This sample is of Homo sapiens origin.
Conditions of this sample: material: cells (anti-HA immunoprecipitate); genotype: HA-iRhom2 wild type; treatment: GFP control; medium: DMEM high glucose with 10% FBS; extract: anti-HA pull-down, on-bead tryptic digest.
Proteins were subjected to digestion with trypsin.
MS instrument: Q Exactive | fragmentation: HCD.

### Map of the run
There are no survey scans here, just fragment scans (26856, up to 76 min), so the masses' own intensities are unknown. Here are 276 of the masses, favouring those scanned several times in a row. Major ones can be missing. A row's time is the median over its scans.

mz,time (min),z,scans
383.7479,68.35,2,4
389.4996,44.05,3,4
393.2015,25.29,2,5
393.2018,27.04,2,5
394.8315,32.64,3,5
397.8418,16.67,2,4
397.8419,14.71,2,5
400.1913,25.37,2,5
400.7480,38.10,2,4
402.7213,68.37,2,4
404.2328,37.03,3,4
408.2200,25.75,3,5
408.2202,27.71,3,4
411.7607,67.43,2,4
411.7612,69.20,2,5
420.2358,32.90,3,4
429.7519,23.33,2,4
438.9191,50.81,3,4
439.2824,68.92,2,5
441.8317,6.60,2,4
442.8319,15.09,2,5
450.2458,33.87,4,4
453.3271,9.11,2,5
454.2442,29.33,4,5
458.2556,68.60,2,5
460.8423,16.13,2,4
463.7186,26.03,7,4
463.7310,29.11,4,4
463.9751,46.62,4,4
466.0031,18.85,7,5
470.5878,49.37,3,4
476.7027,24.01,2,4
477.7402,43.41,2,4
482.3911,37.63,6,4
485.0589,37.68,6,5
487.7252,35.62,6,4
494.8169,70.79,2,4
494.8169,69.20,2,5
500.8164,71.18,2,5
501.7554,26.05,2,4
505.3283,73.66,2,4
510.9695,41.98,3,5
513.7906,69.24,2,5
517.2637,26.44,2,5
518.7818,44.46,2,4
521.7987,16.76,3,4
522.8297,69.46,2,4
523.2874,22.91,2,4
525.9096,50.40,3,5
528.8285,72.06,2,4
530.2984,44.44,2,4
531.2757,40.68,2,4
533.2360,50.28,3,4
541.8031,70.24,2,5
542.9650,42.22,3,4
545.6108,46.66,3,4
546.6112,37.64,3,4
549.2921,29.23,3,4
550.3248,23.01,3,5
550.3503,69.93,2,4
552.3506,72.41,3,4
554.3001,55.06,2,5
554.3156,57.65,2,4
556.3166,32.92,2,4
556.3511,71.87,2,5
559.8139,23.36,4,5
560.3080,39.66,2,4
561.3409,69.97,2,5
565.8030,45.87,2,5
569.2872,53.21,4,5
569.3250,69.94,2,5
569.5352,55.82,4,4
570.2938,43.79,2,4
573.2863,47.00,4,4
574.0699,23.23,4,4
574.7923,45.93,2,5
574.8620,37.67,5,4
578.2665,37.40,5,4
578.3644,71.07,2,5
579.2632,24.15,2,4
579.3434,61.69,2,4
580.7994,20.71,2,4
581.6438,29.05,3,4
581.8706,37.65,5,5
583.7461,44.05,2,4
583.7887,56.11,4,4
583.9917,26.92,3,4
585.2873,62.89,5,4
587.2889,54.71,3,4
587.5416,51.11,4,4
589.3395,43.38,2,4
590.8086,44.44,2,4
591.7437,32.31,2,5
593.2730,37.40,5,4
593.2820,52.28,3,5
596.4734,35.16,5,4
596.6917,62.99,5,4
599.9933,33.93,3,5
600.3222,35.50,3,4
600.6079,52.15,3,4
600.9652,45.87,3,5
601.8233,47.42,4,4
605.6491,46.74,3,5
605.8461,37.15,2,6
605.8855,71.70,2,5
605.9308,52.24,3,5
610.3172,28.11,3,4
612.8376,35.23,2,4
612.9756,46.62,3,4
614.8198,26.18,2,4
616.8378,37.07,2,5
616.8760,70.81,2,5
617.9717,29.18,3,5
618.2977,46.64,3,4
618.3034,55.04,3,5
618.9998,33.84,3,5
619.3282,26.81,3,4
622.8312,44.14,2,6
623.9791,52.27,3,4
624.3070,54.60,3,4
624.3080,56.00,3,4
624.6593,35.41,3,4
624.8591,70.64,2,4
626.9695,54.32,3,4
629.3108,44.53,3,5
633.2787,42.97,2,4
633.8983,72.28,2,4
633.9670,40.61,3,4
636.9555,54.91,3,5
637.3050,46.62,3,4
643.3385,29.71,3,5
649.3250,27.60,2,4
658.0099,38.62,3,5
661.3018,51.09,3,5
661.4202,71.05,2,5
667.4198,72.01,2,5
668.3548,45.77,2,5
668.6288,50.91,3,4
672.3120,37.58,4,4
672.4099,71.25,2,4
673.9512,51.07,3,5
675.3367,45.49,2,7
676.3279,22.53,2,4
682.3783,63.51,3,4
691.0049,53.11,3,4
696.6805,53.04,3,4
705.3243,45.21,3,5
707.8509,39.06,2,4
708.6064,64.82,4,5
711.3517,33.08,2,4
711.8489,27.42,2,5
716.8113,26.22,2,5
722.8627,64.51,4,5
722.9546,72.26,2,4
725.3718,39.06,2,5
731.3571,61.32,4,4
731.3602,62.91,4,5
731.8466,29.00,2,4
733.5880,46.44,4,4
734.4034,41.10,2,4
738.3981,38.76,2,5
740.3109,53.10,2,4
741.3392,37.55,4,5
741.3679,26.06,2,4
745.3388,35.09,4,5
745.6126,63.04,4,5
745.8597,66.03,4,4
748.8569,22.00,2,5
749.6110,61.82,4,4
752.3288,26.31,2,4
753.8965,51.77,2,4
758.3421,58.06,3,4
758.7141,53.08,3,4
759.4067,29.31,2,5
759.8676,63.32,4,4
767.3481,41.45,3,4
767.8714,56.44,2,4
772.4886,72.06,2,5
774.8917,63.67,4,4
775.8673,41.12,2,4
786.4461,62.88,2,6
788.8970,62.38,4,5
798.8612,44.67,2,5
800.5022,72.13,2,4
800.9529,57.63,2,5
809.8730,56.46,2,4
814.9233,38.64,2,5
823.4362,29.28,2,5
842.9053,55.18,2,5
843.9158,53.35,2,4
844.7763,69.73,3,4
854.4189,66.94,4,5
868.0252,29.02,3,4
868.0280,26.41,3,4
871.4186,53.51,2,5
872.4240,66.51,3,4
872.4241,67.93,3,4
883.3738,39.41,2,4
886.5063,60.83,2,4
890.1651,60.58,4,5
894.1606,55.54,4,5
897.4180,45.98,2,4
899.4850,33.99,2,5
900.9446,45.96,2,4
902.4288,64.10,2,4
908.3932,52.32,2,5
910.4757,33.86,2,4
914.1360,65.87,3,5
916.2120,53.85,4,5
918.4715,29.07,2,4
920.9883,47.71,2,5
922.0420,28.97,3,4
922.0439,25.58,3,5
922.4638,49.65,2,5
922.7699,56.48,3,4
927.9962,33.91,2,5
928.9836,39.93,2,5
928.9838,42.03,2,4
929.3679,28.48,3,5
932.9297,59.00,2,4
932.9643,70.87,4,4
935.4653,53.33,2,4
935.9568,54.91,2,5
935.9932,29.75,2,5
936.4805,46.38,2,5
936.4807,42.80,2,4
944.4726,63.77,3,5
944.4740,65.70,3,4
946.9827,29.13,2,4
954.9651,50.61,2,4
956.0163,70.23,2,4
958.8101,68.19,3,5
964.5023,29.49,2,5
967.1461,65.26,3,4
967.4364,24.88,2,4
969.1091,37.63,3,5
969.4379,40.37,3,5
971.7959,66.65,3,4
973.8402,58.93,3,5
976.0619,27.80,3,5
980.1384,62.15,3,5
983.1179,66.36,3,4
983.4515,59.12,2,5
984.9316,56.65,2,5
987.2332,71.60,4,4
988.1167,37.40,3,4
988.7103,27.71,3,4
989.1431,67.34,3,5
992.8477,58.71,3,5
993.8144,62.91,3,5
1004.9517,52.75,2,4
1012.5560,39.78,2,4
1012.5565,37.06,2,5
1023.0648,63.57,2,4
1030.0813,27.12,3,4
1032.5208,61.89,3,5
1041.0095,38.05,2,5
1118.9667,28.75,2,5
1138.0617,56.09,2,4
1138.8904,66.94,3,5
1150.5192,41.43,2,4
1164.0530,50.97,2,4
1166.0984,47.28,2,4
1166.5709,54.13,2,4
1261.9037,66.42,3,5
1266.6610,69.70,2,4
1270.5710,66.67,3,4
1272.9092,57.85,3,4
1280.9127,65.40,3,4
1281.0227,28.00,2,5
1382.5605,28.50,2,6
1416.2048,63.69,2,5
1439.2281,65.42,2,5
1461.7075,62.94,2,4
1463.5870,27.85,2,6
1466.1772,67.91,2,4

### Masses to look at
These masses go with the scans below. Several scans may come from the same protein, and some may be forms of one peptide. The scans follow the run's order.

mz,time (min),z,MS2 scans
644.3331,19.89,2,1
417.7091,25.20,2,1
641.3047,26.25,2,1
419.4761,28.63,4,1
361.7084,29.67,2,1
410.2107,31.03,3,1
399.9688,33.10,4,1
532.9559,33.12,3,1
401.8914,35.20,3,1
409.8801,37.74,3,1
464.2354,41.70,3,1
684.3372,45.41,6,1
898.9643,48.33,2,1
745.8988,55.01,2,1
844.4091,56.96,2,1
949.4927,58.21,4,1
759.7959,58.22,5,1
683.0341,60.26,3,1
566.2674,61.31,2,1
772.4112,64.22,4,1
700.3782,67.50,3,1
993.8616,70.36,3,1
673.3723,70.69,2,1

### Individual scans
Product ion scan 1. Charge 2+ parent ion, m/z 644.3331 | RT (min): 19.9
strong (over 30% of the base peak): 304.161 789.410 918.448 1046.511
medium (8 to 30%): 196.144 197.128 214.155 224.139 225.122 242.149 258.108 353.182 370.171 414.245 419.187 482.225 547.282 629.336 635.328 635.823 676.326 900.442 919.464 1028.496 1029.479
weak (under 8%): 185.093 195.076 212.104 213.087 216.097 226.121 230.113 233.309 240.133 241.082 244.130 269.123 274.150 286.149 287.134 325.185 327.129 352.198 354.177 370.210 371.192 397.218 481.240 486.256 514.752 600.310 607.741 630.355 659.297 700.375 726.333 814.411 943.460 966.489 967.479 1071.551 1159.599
Peak assignments:
304.161  y2 +ER
419.187  y3 +D
547.282  y4 +K
676.326  y5 +E
789.410  y6 +L
918.448  y7 +E
1046.511  y8 +Q
1159.599  y9 +L
242.149  b2 +QL
370.210  b3 +Q
286.149  y2-H2O
287.134  y2-NH3
659.297  y5-NH3
900.442  y7-H2O
1028.496  y8-H2O
1029.479  y8-NH3
514.752  y8-H2O++
224.139  b2-H2O
225.122  b2-NH3
352.198  b3-H2O
353.182  b3-NH3
481.240  b4-H2O
482.225  b4-NH3
966.489  b8-H2O
967.479  b8-NH3
214.155  a2
635.328  parent-H2O++
635.823  parent-NH3++
230.113  internal QE-CO
244.130  internal KD
258.108  internal QE
371.192  internal LQE
486.256  internal LEKD
What it could be:
1) QLQELEKDER (99%)

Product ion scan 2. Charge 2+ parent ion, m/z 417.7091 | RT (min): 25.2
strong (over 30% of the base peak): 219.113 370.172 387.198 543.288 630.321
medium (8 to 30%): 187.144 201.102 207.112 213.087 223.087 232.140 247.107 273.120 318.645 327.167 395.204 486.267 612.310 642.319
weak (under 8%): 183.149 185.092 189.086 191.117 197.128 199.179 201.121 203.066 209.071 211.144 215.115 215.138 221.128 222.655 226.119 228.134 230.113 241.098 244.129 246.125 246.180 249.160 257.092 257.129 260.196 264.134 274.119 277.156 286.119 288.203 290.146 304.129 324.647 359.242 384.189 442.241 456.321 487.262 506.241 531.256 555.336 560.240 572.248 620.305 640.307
Peak assignments:
290.146  y2 +DR
387.198  y3 +P
486.267  y4 +V
543.288  y5 +G
630.321  y6 +S
273.120  y2-NH3
370.172  y3-NH3
612.310  y6-H2O
274.119  b2-H2O
264.134  a2
185.092  internal PD-CO
197.128  internal VP
213.087  internal PD
226.119  internal SGV-H2O
244.129  internal SGV
What it could be:
1) (+57.02)-FSGVPDR (90%)

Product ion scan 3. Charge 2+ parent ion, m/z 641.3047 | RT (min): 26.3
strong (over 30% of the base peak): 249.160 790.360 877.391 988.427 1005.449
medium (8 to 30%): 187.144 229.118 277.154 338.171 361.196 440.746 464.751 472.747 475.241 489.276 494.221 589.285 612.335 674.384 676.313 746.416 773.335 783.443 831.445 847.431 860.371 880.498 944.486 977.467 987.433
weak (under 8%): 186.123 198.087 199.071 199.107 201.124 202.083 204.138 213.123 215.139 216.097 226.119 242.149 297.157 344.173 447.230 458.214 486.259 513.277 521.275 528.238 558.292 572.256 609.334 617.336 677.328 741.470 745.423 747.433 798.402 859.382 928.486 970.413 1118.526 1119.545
Peak assignments:
361.196  y2 +WR
475.241  y3 +N
589.285  y4 +N
676.313  y5 +S
790.360  y6 +N
877.391  y7 +S
1005.449  y8 +Q
1118.526  y9 +L
277.154  b2 +YL
344.173  y2-NH3
458.214  y3-NH3
572.256  y4-NH3
773.335  y6-NH3
859.382  y7-H2O
860.371  y7-NH3
987.433  y8-H2O
988.427  y8-NH3
494.221  y8-H2O++
249.160  a2
198.087  internal QS-H2O
202.083  internal SN
216.097  internal QS
242.149  internal LQ
What it could be:
1) YLQSNSNNWR (99%)

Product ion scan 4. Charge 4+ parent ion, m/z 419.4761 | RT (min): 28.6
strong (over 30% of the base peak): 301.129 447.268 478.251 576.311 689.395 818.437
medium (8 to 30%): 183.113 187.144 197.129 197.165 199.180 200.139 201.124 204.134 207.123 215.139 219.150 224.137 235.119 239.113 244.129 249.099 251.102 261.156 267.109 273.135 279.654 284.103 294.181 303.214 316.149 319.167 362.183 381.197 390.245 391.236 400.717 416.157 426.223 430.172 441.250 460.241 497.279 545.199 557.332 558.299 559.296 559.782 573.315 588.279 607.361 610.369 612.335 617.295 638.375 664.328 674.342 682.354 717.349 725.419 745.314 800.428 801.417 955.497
Peak assignments:
303.214  y2 +KR
390.245  y3 +S
447.268  y4 +G
224.137  y4++
576.311  y5 +E
689.395  y6 +I
818.437  y7 +E
955.497  y8 +H
478.251  y8++
319.167  y8+++
559.782  y9++ +Y
617.295  y10++ +D
717.349  y12++ +SL
557.332  b5
558.299  y5-H2O
279.654  y5-H2O++
800.428  y7-H2O
801.417  y7-NH3
400.717  y7-H2O++
183.113  internal IS-H2O
201.124  internal IS
239.113  internal HE-CO
249.099  internal HE-H2O
267.109  internal HE
273.135  internal YH-CO
301.129  internal YH
316.149  internal SLD
416.157  internal DYH
430.172  internal YHE
545.199  internal DYHE
What it could be:
1) KISLDYHEIEGSKR (99%)

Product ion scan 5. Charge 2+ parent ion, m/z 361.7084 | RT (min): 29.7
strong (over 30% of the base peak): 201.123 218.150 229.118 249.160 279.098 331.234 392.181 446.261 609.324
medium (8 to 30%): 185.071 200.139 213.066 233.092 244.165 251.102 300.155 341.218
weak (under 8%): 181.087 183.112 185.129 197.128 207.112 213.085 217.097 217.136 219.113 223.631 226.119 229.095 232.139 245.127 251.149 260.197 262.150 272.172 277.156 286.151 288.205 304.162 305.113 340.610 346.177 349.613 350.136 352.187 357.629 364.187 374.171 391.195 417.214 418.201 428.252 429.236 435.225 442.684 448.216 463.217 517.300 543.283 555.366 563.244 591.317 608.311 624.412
Peak assignments: none
What it could be: unassigned

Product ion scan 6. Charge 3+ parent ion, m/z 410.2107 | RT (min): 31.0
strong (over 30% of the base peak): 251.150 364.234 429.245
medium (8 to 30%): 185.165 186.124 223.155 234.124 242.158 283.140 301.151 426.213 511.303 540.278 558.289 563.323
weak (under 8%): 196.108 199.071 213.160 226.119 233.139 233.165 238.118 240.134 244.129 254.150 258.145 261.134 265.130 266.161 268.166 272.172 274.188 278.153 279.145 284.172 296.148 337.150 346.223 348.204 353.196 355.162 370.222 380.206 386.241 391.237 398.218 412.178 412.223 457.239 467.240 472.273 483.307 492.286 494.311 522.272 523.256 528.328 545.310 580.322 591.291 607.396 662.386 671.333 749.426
Peak assignments:
301.151  y3 +D(-18.01)GK
429.245  y4 +K
558.289  y5 +E
251.150  b2 +LH
364.234  b3 +L
511.303  b4 +F
671.333  b5 +C(+57.02)
186.124  y2-H2O
283.140  y3-H2O
412.223  y4-NH3
540.278  y5-H2O
233.139  b2-H2O
346.223  b3-H2O
223.155  a2
483.307  a4
226.119  internal KD(-18.01)
240.134  internal EK-H2O
258.145  internal EK
337.150  internal EKD(-18.01)-H2O
355.162  internal EKD(-18.01)
398.218  internal HLF
What it could be:
1) LHLFC(+57.02)EKD(-18.01)GK (55%)

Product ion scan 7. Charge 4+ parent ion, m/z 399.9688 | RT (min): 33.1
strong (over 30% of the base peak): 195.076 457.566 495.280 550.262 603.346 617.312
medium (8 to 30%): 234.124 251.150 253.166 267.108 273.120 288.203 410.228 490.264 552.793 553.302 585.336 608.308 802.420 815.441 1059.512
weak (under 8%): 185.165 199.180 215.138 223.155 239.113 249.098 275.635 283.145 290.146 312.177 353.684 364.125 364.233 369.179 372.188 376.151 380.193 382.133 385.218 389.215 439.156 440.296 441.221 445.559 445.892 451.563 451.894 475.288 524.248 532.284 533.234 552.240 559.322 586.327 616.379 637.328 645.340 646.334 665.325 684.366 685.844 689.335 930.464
Peak assignments:
290.146  y2 +DR
550.262  y4 +PY
275.635  y4++
353.684  y5++ +R
410.228  y6++ +I
495.280  y8++ +GI
552.793  y9++ +D
617.312  y10++ +E
685.844  y11++ +H
457.566  y11+++
364.233  b3 +LIH
608.308  b5 +ED
665.325  b6 +G
273.120  y2-NH3
533.234  y4-NH3
689.335  y5-NH3
802.420  y6-NH3
199.180  a2
637.328  a6
364.125  internal HED-H2O
376.151  internal PYD
380.193  internal IHE
382.133  internal HED
439.156  internal HEDG
440.296  internal GIIR
What it could be:
1) LIHEDGIIRPYDR (99%)

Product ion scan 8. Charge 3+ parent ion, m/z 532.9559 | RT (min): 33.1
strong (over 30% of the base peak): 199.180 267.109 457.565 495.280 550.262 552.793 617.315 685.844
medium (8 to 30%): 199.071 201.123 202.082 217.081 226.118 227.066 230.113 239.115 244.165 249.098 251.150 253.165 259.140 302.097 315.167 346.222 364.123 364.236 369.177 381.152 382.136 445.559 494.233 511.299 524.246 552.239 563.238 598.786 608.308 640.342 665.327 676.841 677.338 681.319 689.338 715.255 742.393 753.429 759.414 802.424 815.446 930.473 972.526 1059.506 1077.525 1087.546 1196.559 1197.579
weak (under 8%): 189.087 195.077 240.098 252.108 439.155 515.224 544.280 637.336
Same neutral mass as scan 7, in a different charge state and at about the same time. The peaks in common include that scan's b5, b6, y4, y8++, y9++, y10++, y11++ and y11+++.
Peak assignments:
550.262  y4
495.280  y8++
552.793  y9++ +D
617.315  y10++ +E
685.844  y11++ +H
457.565  y11+++
742.393  y12++ +I
364.236  b3 +LIH
608.308  b5 +ED
665.327  b6 +G
689.338  y5-NH3
802.424  y6-NH3
972.526  y8-NH3
1087.546  y9-NH3
544.280  y9-NH3++
676.841  y11-H2O++
677.338  y11-NH3++
346.222  b3-H2O
199.180  a2
239.115  internal HE-CO
249.098  internal HE-H2O
251.150  internal IH
267.109  internal HE
302.097  internal EDG
364.123  internal HED-H2O
382.136  internal HED
439.155  internal HEDG
What it could be:
1) LIHEDGIIRPYDR (99%)

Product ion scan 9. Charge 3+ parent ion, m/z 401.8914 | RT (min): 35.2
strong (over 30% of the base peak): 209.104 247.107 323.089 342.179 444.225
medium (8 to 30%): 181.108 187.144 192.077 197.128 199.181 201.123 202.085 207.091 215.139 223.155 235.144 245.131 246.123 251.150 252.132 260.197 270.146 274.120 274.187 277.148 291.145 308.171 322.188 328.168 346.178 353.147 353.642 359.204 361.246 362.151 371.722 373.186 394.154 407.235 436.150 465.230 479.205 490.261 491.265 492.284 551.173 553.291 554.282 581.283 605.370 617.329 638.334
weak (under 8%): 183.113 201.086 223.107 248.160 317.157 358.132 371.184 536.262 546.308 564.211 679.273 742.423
Peak assignments:
260.197  y2 +LK
361.246  y3 +T
492.284  y4 +M
605.370  y5 +I
742.423  y6 +H
371.722  y6++
407.235  y7++ +A
359.204  y9+++ +YV
274.120  b2-H2O
373.186  b3-H2O
444.225  b4-H2O
581.283  b5-H2O
291.145  b5-H2O++
308.171  internal VAH
322.188  internal AHI
328.168  internal IMT-H2O
346.178  internal IMT
What it could be:
1) QYVAHIMTLK (99%)

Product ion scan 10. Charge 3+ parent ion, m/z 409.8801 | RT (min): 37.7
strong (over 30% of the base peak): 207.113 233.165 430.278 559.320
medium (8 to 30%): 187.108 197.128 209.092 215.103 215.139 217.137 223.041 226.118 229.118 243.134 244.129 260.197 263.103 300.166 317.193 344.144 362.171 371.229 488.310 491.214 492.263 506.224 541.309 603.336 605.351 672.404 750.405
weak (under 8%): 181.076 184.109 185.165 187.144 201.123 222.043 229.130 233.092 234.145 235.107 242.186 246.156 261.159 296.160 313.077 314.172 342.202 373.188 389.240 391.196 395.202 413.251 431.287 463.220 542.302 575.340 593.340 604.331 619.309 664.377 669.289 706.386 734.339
Peak assignments:
260.197  y2 +IK
389.240  y3 +E
488.310  y4 +V
603.336  y5 +D
750.405  y6 +F
235.107  b2 +AY
242.186  y2-H2O
371.229  y3-H2O
207.113  a2
What it could be:
1) AYDKFDVEIK (99%)
Likely co-fragmented peptide: FIEIAAR, 2+, precursor 410.24. Ions: y2 246.156, b2 261.159, y3 317.193, y4 430.278, y5 559.320, y6 672.404

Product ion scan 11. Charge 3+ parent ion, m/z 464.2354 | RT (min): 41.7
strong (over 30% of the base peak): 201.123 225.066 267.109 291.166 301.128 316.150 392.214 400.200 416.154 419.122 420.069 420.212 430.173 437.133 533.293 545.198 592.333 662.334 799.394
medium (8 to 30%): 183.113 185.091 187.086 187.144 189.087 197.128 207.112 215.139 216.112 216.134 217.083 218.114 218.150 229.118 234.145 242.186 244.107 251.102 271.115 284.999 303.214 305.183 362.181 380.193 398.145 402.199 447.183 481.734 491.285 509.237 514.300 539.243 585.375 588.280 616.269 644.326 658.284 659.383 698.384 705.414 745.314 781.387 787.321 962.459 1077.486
Peak assignments:
234.145  y2 +SK
291.166  y3 +G
420.212  y4 +E
533.293  y5 +I
662.334  y6 +E
799.394  y7 +H
400.200  y7++
962.459  y8 +Y
481.734  y8++
1077.486  y9 +D
539.243  y9++
201.123  b2 +IS
216.134  y2-H2O
402.199  y4-H2O
644.326  y6-H2O
781.387  y7-H2O
183.113  b2-H2O
316.150  internal SLD
362.181  internal HEI-H2O
380.193  internal HEI
416.154  internal DYH
430.173  internal YHE
509.237  internal HEIE
545.198  internal DYHE
What it could be:
1) ISLDYHEIEGSK (99%)

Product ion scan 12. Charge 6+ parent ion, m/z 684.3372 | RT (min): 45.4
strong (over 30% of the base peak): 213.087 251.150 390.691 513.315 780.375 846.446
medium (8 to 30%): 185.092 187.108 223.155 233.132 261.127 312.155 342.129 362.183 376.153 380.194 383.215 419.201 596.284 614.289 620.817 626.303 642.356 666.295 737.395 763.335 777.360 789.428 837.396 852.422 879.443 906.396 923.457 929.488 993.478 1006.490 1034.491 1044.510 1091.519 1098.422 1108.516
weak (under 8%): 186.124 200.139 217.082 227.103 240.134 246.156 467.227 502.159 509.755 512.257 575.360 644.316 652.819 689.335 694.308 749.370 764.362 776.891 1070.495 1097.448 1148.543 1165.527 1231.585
Peak assignments: none
What it could be: no confident match

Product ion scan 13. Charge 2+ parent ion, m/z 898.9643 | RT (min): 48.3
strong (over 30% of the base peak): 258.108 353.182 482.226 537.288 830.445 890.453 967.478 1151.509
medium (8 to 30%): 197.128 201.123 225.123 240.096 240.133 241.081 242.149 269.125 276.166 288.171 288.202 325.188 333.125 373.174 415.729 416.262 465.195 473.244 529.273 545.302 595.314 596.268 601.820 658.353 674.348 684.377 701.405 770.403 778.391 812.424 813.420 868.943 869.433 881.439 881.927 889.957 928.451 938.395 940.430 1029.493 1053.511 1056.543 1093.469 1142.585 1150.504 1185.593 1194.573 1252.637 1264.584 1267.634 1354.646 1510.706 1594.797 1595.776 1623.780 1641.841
Peak assignments:
288.202  y2 +LR
416.262  y3 +Q
545.302  y4 +E
701.405  y5 +R
830.445  y6 +E
473.244  y7++ +D
537.288  y8++ +K
601.820  y9++ +E
658.353  y10++ +L
225.123  b2 +(-17.03)-QL
353.182  b3 +Q
482.226  b4 +E
595.314  b5 +L
967.478  b8 +EKD
1252.637  b10 +ER
684.377  y5-NH3
812.424  y6-H2O
813.420  y6-NH3
928.451  y7-NH3
1056.543  y8-NH3
1185.593  y9-NH3
778.391  y12-NH3++
465.195  b4-NH3
197.128  a2
325.188  a3
889.957  parent-H2O++
890.453  parent-NH3++
240.096  internal QE-H2O
242.149  internal LQ
258.108  internal QE
373.174  internal EKD
529.273  internal KDER
What it could be:
1) (-17.03)-QLQELEKDEREQLR (99%)

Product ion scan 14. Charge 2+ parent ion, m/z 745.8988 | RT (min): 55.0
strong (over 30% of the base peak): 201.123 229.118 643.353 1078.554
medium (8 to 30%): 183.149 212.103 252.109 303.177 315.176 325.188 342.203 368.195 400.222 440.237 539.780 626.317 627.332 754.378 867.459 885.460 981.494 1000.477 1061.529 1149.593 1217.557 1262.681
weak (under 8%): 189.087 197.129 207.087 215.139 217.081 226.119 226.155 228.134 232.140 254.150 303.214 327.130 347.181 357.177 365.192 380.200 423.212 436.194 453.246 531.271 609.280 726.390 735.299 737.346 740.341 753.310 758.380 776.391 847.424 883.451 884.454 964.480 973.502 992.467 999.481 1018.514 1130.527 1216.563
Peak assignments:
232.140  y2 +GR
303.177  y3 +A
440.237  y4 +H
626.317  y5 +W
754.378  y6 +Q
867.459  y7 +L
981.494  y8 +N
1078.554  y9 +P
539.780  y9++
1149.593  y10 +A
1262.681  y11 +L
229.118  b2 +DI
342.203  b3 +L
423.212  y4-NH3
737.346  y6-NH3
964.480  y8-NH3
1061.529  y9-NH3
531.271  y9-NH3++
201.123  a2
212.103  internal PN
228.134  internal NL
325.188  internal PNL
453.246  internal PNLQ
What it could be:
1) DILAPNLQWHAGR (99%)

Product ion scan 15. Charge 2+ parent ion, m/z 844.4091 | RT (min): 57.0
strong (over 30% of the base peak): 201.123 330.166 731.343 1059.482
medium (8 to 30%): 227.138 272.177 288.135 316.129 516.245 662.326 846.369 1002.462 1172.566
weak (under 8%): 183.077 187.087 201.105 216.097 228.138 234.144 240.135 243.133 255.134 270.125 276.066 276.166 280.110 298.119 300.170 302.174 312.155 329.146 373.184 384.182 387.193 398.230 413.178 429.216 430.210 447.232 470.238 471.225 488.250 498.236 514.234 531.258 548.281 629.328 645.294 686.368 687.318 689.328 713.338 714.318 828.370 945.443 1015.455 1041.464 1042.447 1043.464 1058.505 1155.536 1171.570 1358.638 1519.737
Peak assignments:
1002.462  y8
1059.482  y9 +G
1172.566  y10 +L
731.343  y13++ +AMS
227.138  b2 +(+42.01)-AI
429.216  b4 +AM
516.245  b5 +S
629.328  b6 +L
1041.464  y9-H2O
1042.447  y9-NH3
1155.536  y10-NH3
498.236  b5-H2O
488.250  a5
201.123  internal SL
What it could be:
1) (+42.01)-AIAMSLGQDIPMDQR (35%)

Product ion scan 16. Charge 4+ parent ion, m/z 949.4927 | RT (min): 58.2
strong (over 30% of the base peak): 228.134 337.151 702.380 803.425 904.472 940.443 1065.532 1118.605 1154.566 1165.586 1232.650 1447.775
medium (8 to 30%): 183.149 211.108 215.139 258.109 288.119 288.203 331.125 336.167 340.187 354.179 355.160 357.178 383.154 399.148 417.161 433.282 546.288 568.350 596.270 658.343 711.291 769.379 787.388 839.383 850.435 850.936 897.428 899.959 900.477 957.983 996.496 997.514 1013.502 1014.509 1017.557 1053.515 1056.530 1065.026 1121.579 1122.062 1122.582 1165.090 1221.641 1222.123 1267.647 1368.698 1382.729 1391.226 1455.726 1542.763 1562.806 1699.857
Peak assignments:
288.203  y2 +IR
546.288  y4 +EE
702.380  y6 +GV
803.425  y7 +T
904.472  y8 +T
1017.557  y9 +L
1118.605  y10 +T
1232.650  y11 +N
1447.775  y13 +SK
1562.806  y14 +D
1699.857  y15 +H
850.435  y15++
899.959  y16++ +V
1065.026  y19++ +SQD
1121.579  y20++ +I
1165.090  y21++ +S
1391.226  y25++
1455.726  y26++ +E
228.134  b2 +VQ
357.178  b3 +E
1014.509  b9
211.108  b2-NH3
996.496  b9-H2O
1165.586  b21-H2O++
215.139  internal TL
258.109  internal QE
288.119  internal ETG
331.125  internal SQD
340.187  internal EPL
417.161  internal ETGE
850.936  y15++ 13C
1065.532  y19++ 13C
What it could be:
1) VQETGEIKEPLEISISQDVHDSKNTLTTGVEEIR (99%)

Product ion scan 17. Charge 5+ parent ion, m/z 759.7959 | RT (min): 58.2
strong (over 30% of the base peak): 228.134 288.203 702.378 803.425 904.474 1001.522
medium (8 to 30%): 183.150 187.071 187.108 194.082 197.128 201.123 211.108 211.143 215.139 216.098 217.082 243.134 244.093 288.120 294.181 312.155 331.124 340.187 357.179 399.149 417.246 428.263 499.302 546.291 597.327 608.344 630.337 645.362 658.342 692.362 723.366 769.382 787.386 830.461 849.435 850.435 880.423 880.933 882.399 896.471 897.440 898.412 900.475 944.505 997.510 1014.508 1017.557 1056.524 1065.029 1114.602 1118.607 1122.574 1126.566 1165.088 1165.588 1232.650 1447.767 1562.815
The same neutral mass as scan 16, in a different charge state and at about the same time. The peaks in common include that scan's y9, y10, y11, y13, y14, y15++, y19++ and y21++.
Peak assignments:
288.203  y2 +IR
417.246  y3 +E
546.291  y4 +E
645.362  y5 +V
702.378  y6 +G
803.425  y7 +T
904.474  y8 +T
1017.557  y9 +L
1118.607  y10 +T
1232.650  y11 +N
1447.767  y13 +SK
1562.815  y14 +D
850.435  y15++ +H
1065.029  y19++
1165.088  y21++ +SI
228.134  b2 +VQ
357.179  b3 +E
1014.508  b9
1056.524  y19-NH3++
211.108  b2-NH3
1165.588  b21-H2O++
183.150  internal PL-CO
187.071  internal GE
197.128  internal TL-H2O
201.123  internal IS
211.143  internal PL
215.139  internal TL
216.098  internal SQ
243.134  internal EI
244.093  internal QD
288.120  internal ETG
331.124  internal SQD
340.187  internal EPL
What it could be:
1) VQETGEIKEPLEISISQDVHDSKNTLTTGVEEIR (99%)

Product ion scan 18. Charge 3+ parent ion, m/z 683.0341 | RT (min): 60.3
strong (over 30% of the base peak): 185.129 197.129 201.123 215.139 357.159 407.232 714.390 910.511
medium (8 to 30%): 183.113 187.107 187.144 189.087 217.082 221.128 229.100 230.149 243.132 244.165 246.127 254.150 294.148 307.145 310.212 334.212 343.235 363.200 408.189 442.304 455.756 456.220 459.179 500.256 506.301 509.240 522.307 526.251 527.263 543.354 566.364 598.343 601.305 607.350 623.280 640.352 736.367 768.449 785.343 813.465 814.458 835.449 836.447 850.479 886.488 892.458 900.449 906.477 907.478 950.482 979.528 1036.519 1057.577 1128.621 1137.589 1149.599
Peak assignments:
294.148  y2 +M(+15.99)K
407.232  y3 +L
506.301  y4 +V
607.350  y5 +T
835.449  y7 +DL
950.482  y8 +D
598.343  b5
768.449  b7 +VA
230.149  y2-CH4SO
343.235  y3-CH4SO
442.304  y4-CH4SO
543.354  y5-CH4SO
886.488  y8-CH4SO
836.447  y7 13C
What it could be:
1) LKPMQVALSEDDLTVLM(+15.99)K (90%)
Likely co-fragmented peptide: ITLEAVLNTTC(+57.02)K, 2+, precursor 681.87. Ions: b2 215.139, y2 307.145, y3 408.189, y4 509.240, y5 623.280, y6 736.367, y8 906.477

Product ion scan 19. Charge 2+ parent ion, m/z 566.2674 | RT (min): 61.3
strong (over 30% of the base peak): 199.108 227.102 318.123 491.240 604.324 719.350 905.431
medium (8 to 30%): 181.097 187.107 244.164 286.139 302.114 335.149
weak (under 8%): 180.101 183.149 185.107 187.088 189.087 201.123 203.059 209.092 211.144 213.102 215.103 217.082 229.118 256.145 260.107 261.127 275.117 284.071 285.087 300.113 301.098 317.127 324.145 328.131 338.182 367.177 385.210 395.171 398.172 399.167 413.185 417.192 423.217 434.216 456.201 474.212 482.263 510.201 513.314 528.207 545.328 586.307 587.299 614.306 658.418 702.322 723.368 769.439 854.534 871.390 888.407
Peak assignments:
335.149  y2 +C(+57.02)R
434.216  y3 +V
491.240  y4 +G
604.324  y5 +L
719.350  y6 +D
905.431  y7 +W
227.102  b2 +(+26.02)-EA
413.185  b3 +W
528.207  b4 +D
318.123  y2-NH3
417.192  y3-NH3
474.212  y4-NH3
587.299  y5-NH3
702.322  y6-NH3
888.407  y7-NH3
209.092  b2-H2O
395.171  b3-H2O
510.201  b4-H2O
199.108  a2
201.123  internal DL-CO
229.118  internal DL
260.107  internal VC(+57.02)
286.139  internal DLG
302.114  internal WD
317.127  internal GVC(+57.02)
385.210  internal DLGV
What it could be:
1) (+26.02)-EAWDLGVC(+57.02)R (85%)

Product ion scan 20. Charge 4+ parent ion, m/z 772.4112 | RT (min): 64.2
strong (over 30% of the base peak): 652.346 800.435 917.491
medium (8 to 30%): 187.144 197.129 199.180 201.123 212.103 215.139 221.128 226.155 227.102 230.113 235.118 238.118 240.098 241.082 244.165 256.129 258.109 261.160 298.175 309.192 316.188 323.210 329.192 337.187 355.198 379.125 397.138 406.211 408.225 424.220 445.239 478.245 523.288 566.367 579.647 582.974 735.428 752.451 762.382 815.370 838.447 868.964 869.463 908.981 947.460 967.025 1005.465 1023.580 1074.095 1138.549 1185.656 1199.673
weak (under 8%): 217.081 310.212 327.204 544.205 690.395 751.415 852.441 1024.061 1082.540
Peak assignments:
329.192  y3 +PGR
752.451  y7
327.204  y9+++ +NI
690.395  y13++
800.435  y15++ +GY
868.964  y16++ +H
579.647  y16+++
917.491  y17++ +P
967.025  y18++ +V
1023.580  y19++ +I
1074.095  y20++ +T
258.109  b2 +QE
735.428  y7-NH3
908.981  y17-NH3++
240.098  b2-H2O
241.082  b2-NH3
230.113  a2
298.175  internal TLT-H2O
310.212  internal IVP
316.188  internal TLT
869.463  y16++ 13C
What it could be:
1) QESSFFTLTIVPHGYTEVANIPVARPGR (90%)

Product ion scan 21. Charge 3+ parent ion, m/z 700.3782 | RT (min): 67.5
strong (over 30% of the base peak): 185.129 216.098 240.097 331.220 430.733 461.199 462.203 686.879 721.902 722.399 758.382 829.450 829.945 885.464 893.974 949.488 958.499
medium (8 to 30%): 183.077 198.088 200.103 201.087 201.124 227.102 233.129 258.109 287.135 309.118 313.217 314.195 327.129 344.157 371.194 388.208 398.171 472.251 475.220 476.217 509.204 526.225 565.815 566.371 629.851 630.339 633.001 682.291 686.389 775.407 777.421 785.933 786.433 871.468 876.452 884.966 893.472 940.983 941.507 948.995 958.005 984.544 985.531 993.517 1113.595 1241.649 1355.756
Peak assignments:
331.220  y2 +RR
775.407  y6
388.208  y6++
565.815  y9++ +ELI
630.339  y10++ +Q(+0.98)
686.879  y11++ +L
722.399  y12++ +A
786.433  y13++ +Q
829.945  y14++ +S
893.974  y15++ +Q
958.005  y16++ +Q
993.517  y17++ +A
185.129  b2 +LA
314.195  y2-NH3
758.382  y6-NH3
871.468  y7-NH3
984.544  y8-NH3
1113.595  y9-NH3
1241.649  y10-H2O
777.421  y13-H2O++
884.966  y15-H2O++
885.464  y15-NH3++
948.995  y16-H2O++
949.488  y16-NH3++
198.088  internal QS-H2O
200.103  internal AQ
201.124  internal IS
216.098  internal QS
287.135  internal SQA
344.157  internal QQS
958.499  y16++ 13C
What it could be:
1) LAQQSQALQ(+0.98)ELISELDRR (70%)
2) LAQQ(+0.98)SQALQELISELDRR (15%)
3) LAQQSQ(+0.98)ALQELISELDRR (10%)

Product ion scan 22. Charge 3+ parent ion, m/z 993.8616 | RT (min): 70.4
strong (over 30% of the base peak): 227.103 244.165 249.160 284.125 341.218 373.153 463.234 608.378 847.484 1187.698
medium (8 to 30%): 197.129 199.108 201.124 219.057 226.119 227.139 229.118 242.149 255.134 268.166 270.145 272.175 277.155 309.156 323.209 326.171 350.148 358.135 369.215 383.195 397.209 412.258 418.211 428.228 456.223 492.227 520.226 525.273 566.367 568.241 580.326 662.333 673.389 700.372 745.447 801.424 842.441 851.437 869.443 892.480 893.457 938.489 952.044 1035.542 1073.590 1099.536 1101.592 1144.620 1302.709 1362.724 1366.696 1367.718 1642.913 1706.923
Peak assignments:
244.165  y2 +PK
341.218  y3 +P
412.258  y4 +A
608.378  y6 +PV
745.447  y7 +H
1187.698  y11
1706.923  y16
277.155  b2 +LY
463.234  b3 +W
227.139  y2-NH3
323.209  y3-H2O
1642.913  y16-CH4SO
249.160  a2
226.119  internal PGA
268.166  internal LPG
358.135  internal DNQ
373.153  internal PGAM(+15.99)
428.228  internal WLQ
520.226  internal PGAM(+15.99)F
580.326  internal PVVFH
What it could be:
1) LYWLQVDNQLPGAM(+15.99)FPVVFHPVAPPK (90%)

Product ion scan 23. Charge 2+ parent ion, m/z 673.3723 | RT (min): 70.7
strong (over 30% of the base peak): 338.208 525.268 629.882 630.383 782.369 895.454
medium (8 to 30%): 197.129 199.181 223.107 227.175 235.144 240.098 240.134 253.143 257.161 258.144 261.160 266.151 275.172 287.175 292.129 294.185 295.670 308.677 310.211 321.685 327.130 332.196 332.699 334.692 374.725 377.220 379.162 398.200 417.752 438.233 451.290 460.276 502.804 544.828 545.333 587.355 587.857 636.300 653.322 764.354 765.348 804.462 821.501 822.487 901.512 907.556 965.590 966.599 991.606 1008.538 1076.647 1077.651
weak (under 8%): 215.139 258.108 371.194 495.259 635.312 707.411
Peak assignments:
275.172  y2 +QK
438.233  y3 +Y
525.268  y4 +S
653.322  y5 +Q
782.369  y6 +E
895.454  y7 +L
1008.538  y8 +L
338.208  b3 +(-17.03)-QII
451.290  b4 +L
257.161  y2-H2O
258.144  y2-NH3
635.312  y5-H2O
636.300  y5-NH3
764.354  y6-H2O
765.348  y6-NH3
197.129  a2
310.211  a3
371.194  internal LEQ
379.162  internal QSY
What it could be:
1) (-17.03)-QIILLEQSYQK (99%)

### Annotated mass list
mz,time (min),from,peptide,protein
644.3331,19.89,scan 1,QLQELEKDER,TRIM21
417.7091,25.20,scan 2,(+57.02)-FSGVPDR,-
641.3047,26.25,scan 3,YLQSNSNNWR,HUWE1
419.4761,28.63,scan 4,KISLDYHEIEGSKR,VPS13C
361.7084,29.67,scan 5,unassigned,-
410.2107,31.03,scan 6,LHLFC(+57.02)EKD(-18.01)GK (uncertain),"TRIM21, if the peptide is right"
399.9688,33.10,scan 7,LIHEDGIIRPYDR,VPS13C
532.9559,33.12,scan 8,LIHEDGIIRPYDR,VPS13C
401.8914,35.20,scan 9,QYVAHIMTLK,VPS13C
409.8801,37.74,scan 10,AYDKFDVEIK,VPS13C
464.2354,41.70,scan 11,ISLDYHEIEGSK,VPS13C
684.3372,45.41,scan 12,unassigned,-
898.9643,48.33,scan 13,(-17.03)-QLQELEKDEREQLR,TRIM21
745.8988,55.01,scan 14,DILAPNLQWHAGR,DNAAF5
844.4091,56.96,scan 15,(+42.01)-AIAMSLGQDIPMDQR (only a guess),"HUWE1, if the peptide is right"
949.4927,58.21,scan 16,VQETGEIKEPLEISISQDVHDSKNTLTTGVEEIR,VPS13C
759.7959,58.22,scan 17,VQETGEIKEPLEISISQDVHDSKNTLTTGVEEIR,VPS13C
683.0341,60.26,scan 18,LKPMQVALSEDDLTVLM(+15.99)K,VPS13C
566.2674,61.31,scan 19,(+26.02)-EAWDLGVC(+57.02)R,TRIM21
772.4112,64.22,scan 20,QESSFFTLTIVPHGYTEVANIPVARPGR,VPS13C
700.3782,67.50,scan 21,LAQQSQALQ(+0.98)ELISELDRR (site uncertain),TRIM21
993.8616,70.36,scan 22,LYWLQVDNQLPGAM(+15.99)FPVVFHPVAPPK,VPS13C
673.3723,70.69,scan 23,(-17.03)-QIILLEQSYQK,VPS13C

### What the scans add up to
- Scans 1, 13, 19 and 21: 4 peptides of E3 ubiquitin-protein ligase TRIM21 (TRIM21, P19474). These scans cover residues 196-209, 218-235 and 352-360 of its 475 residues. Scan 6 may belong here too.
- Scans 4, 7, 8, 9, 10, 11, 16, 17, 18, 20, 22 and 23: 10 peptides of Intermembrane lipid transfer protein VPS13C (VPS13C, Q709C8). These scans cover residues 526-535, 745-754, 961-974, 1385-1418, 1863-1880, 2483-2510, 3134-3144, 3204-3229 and 3599-3611 of its 3753 residues.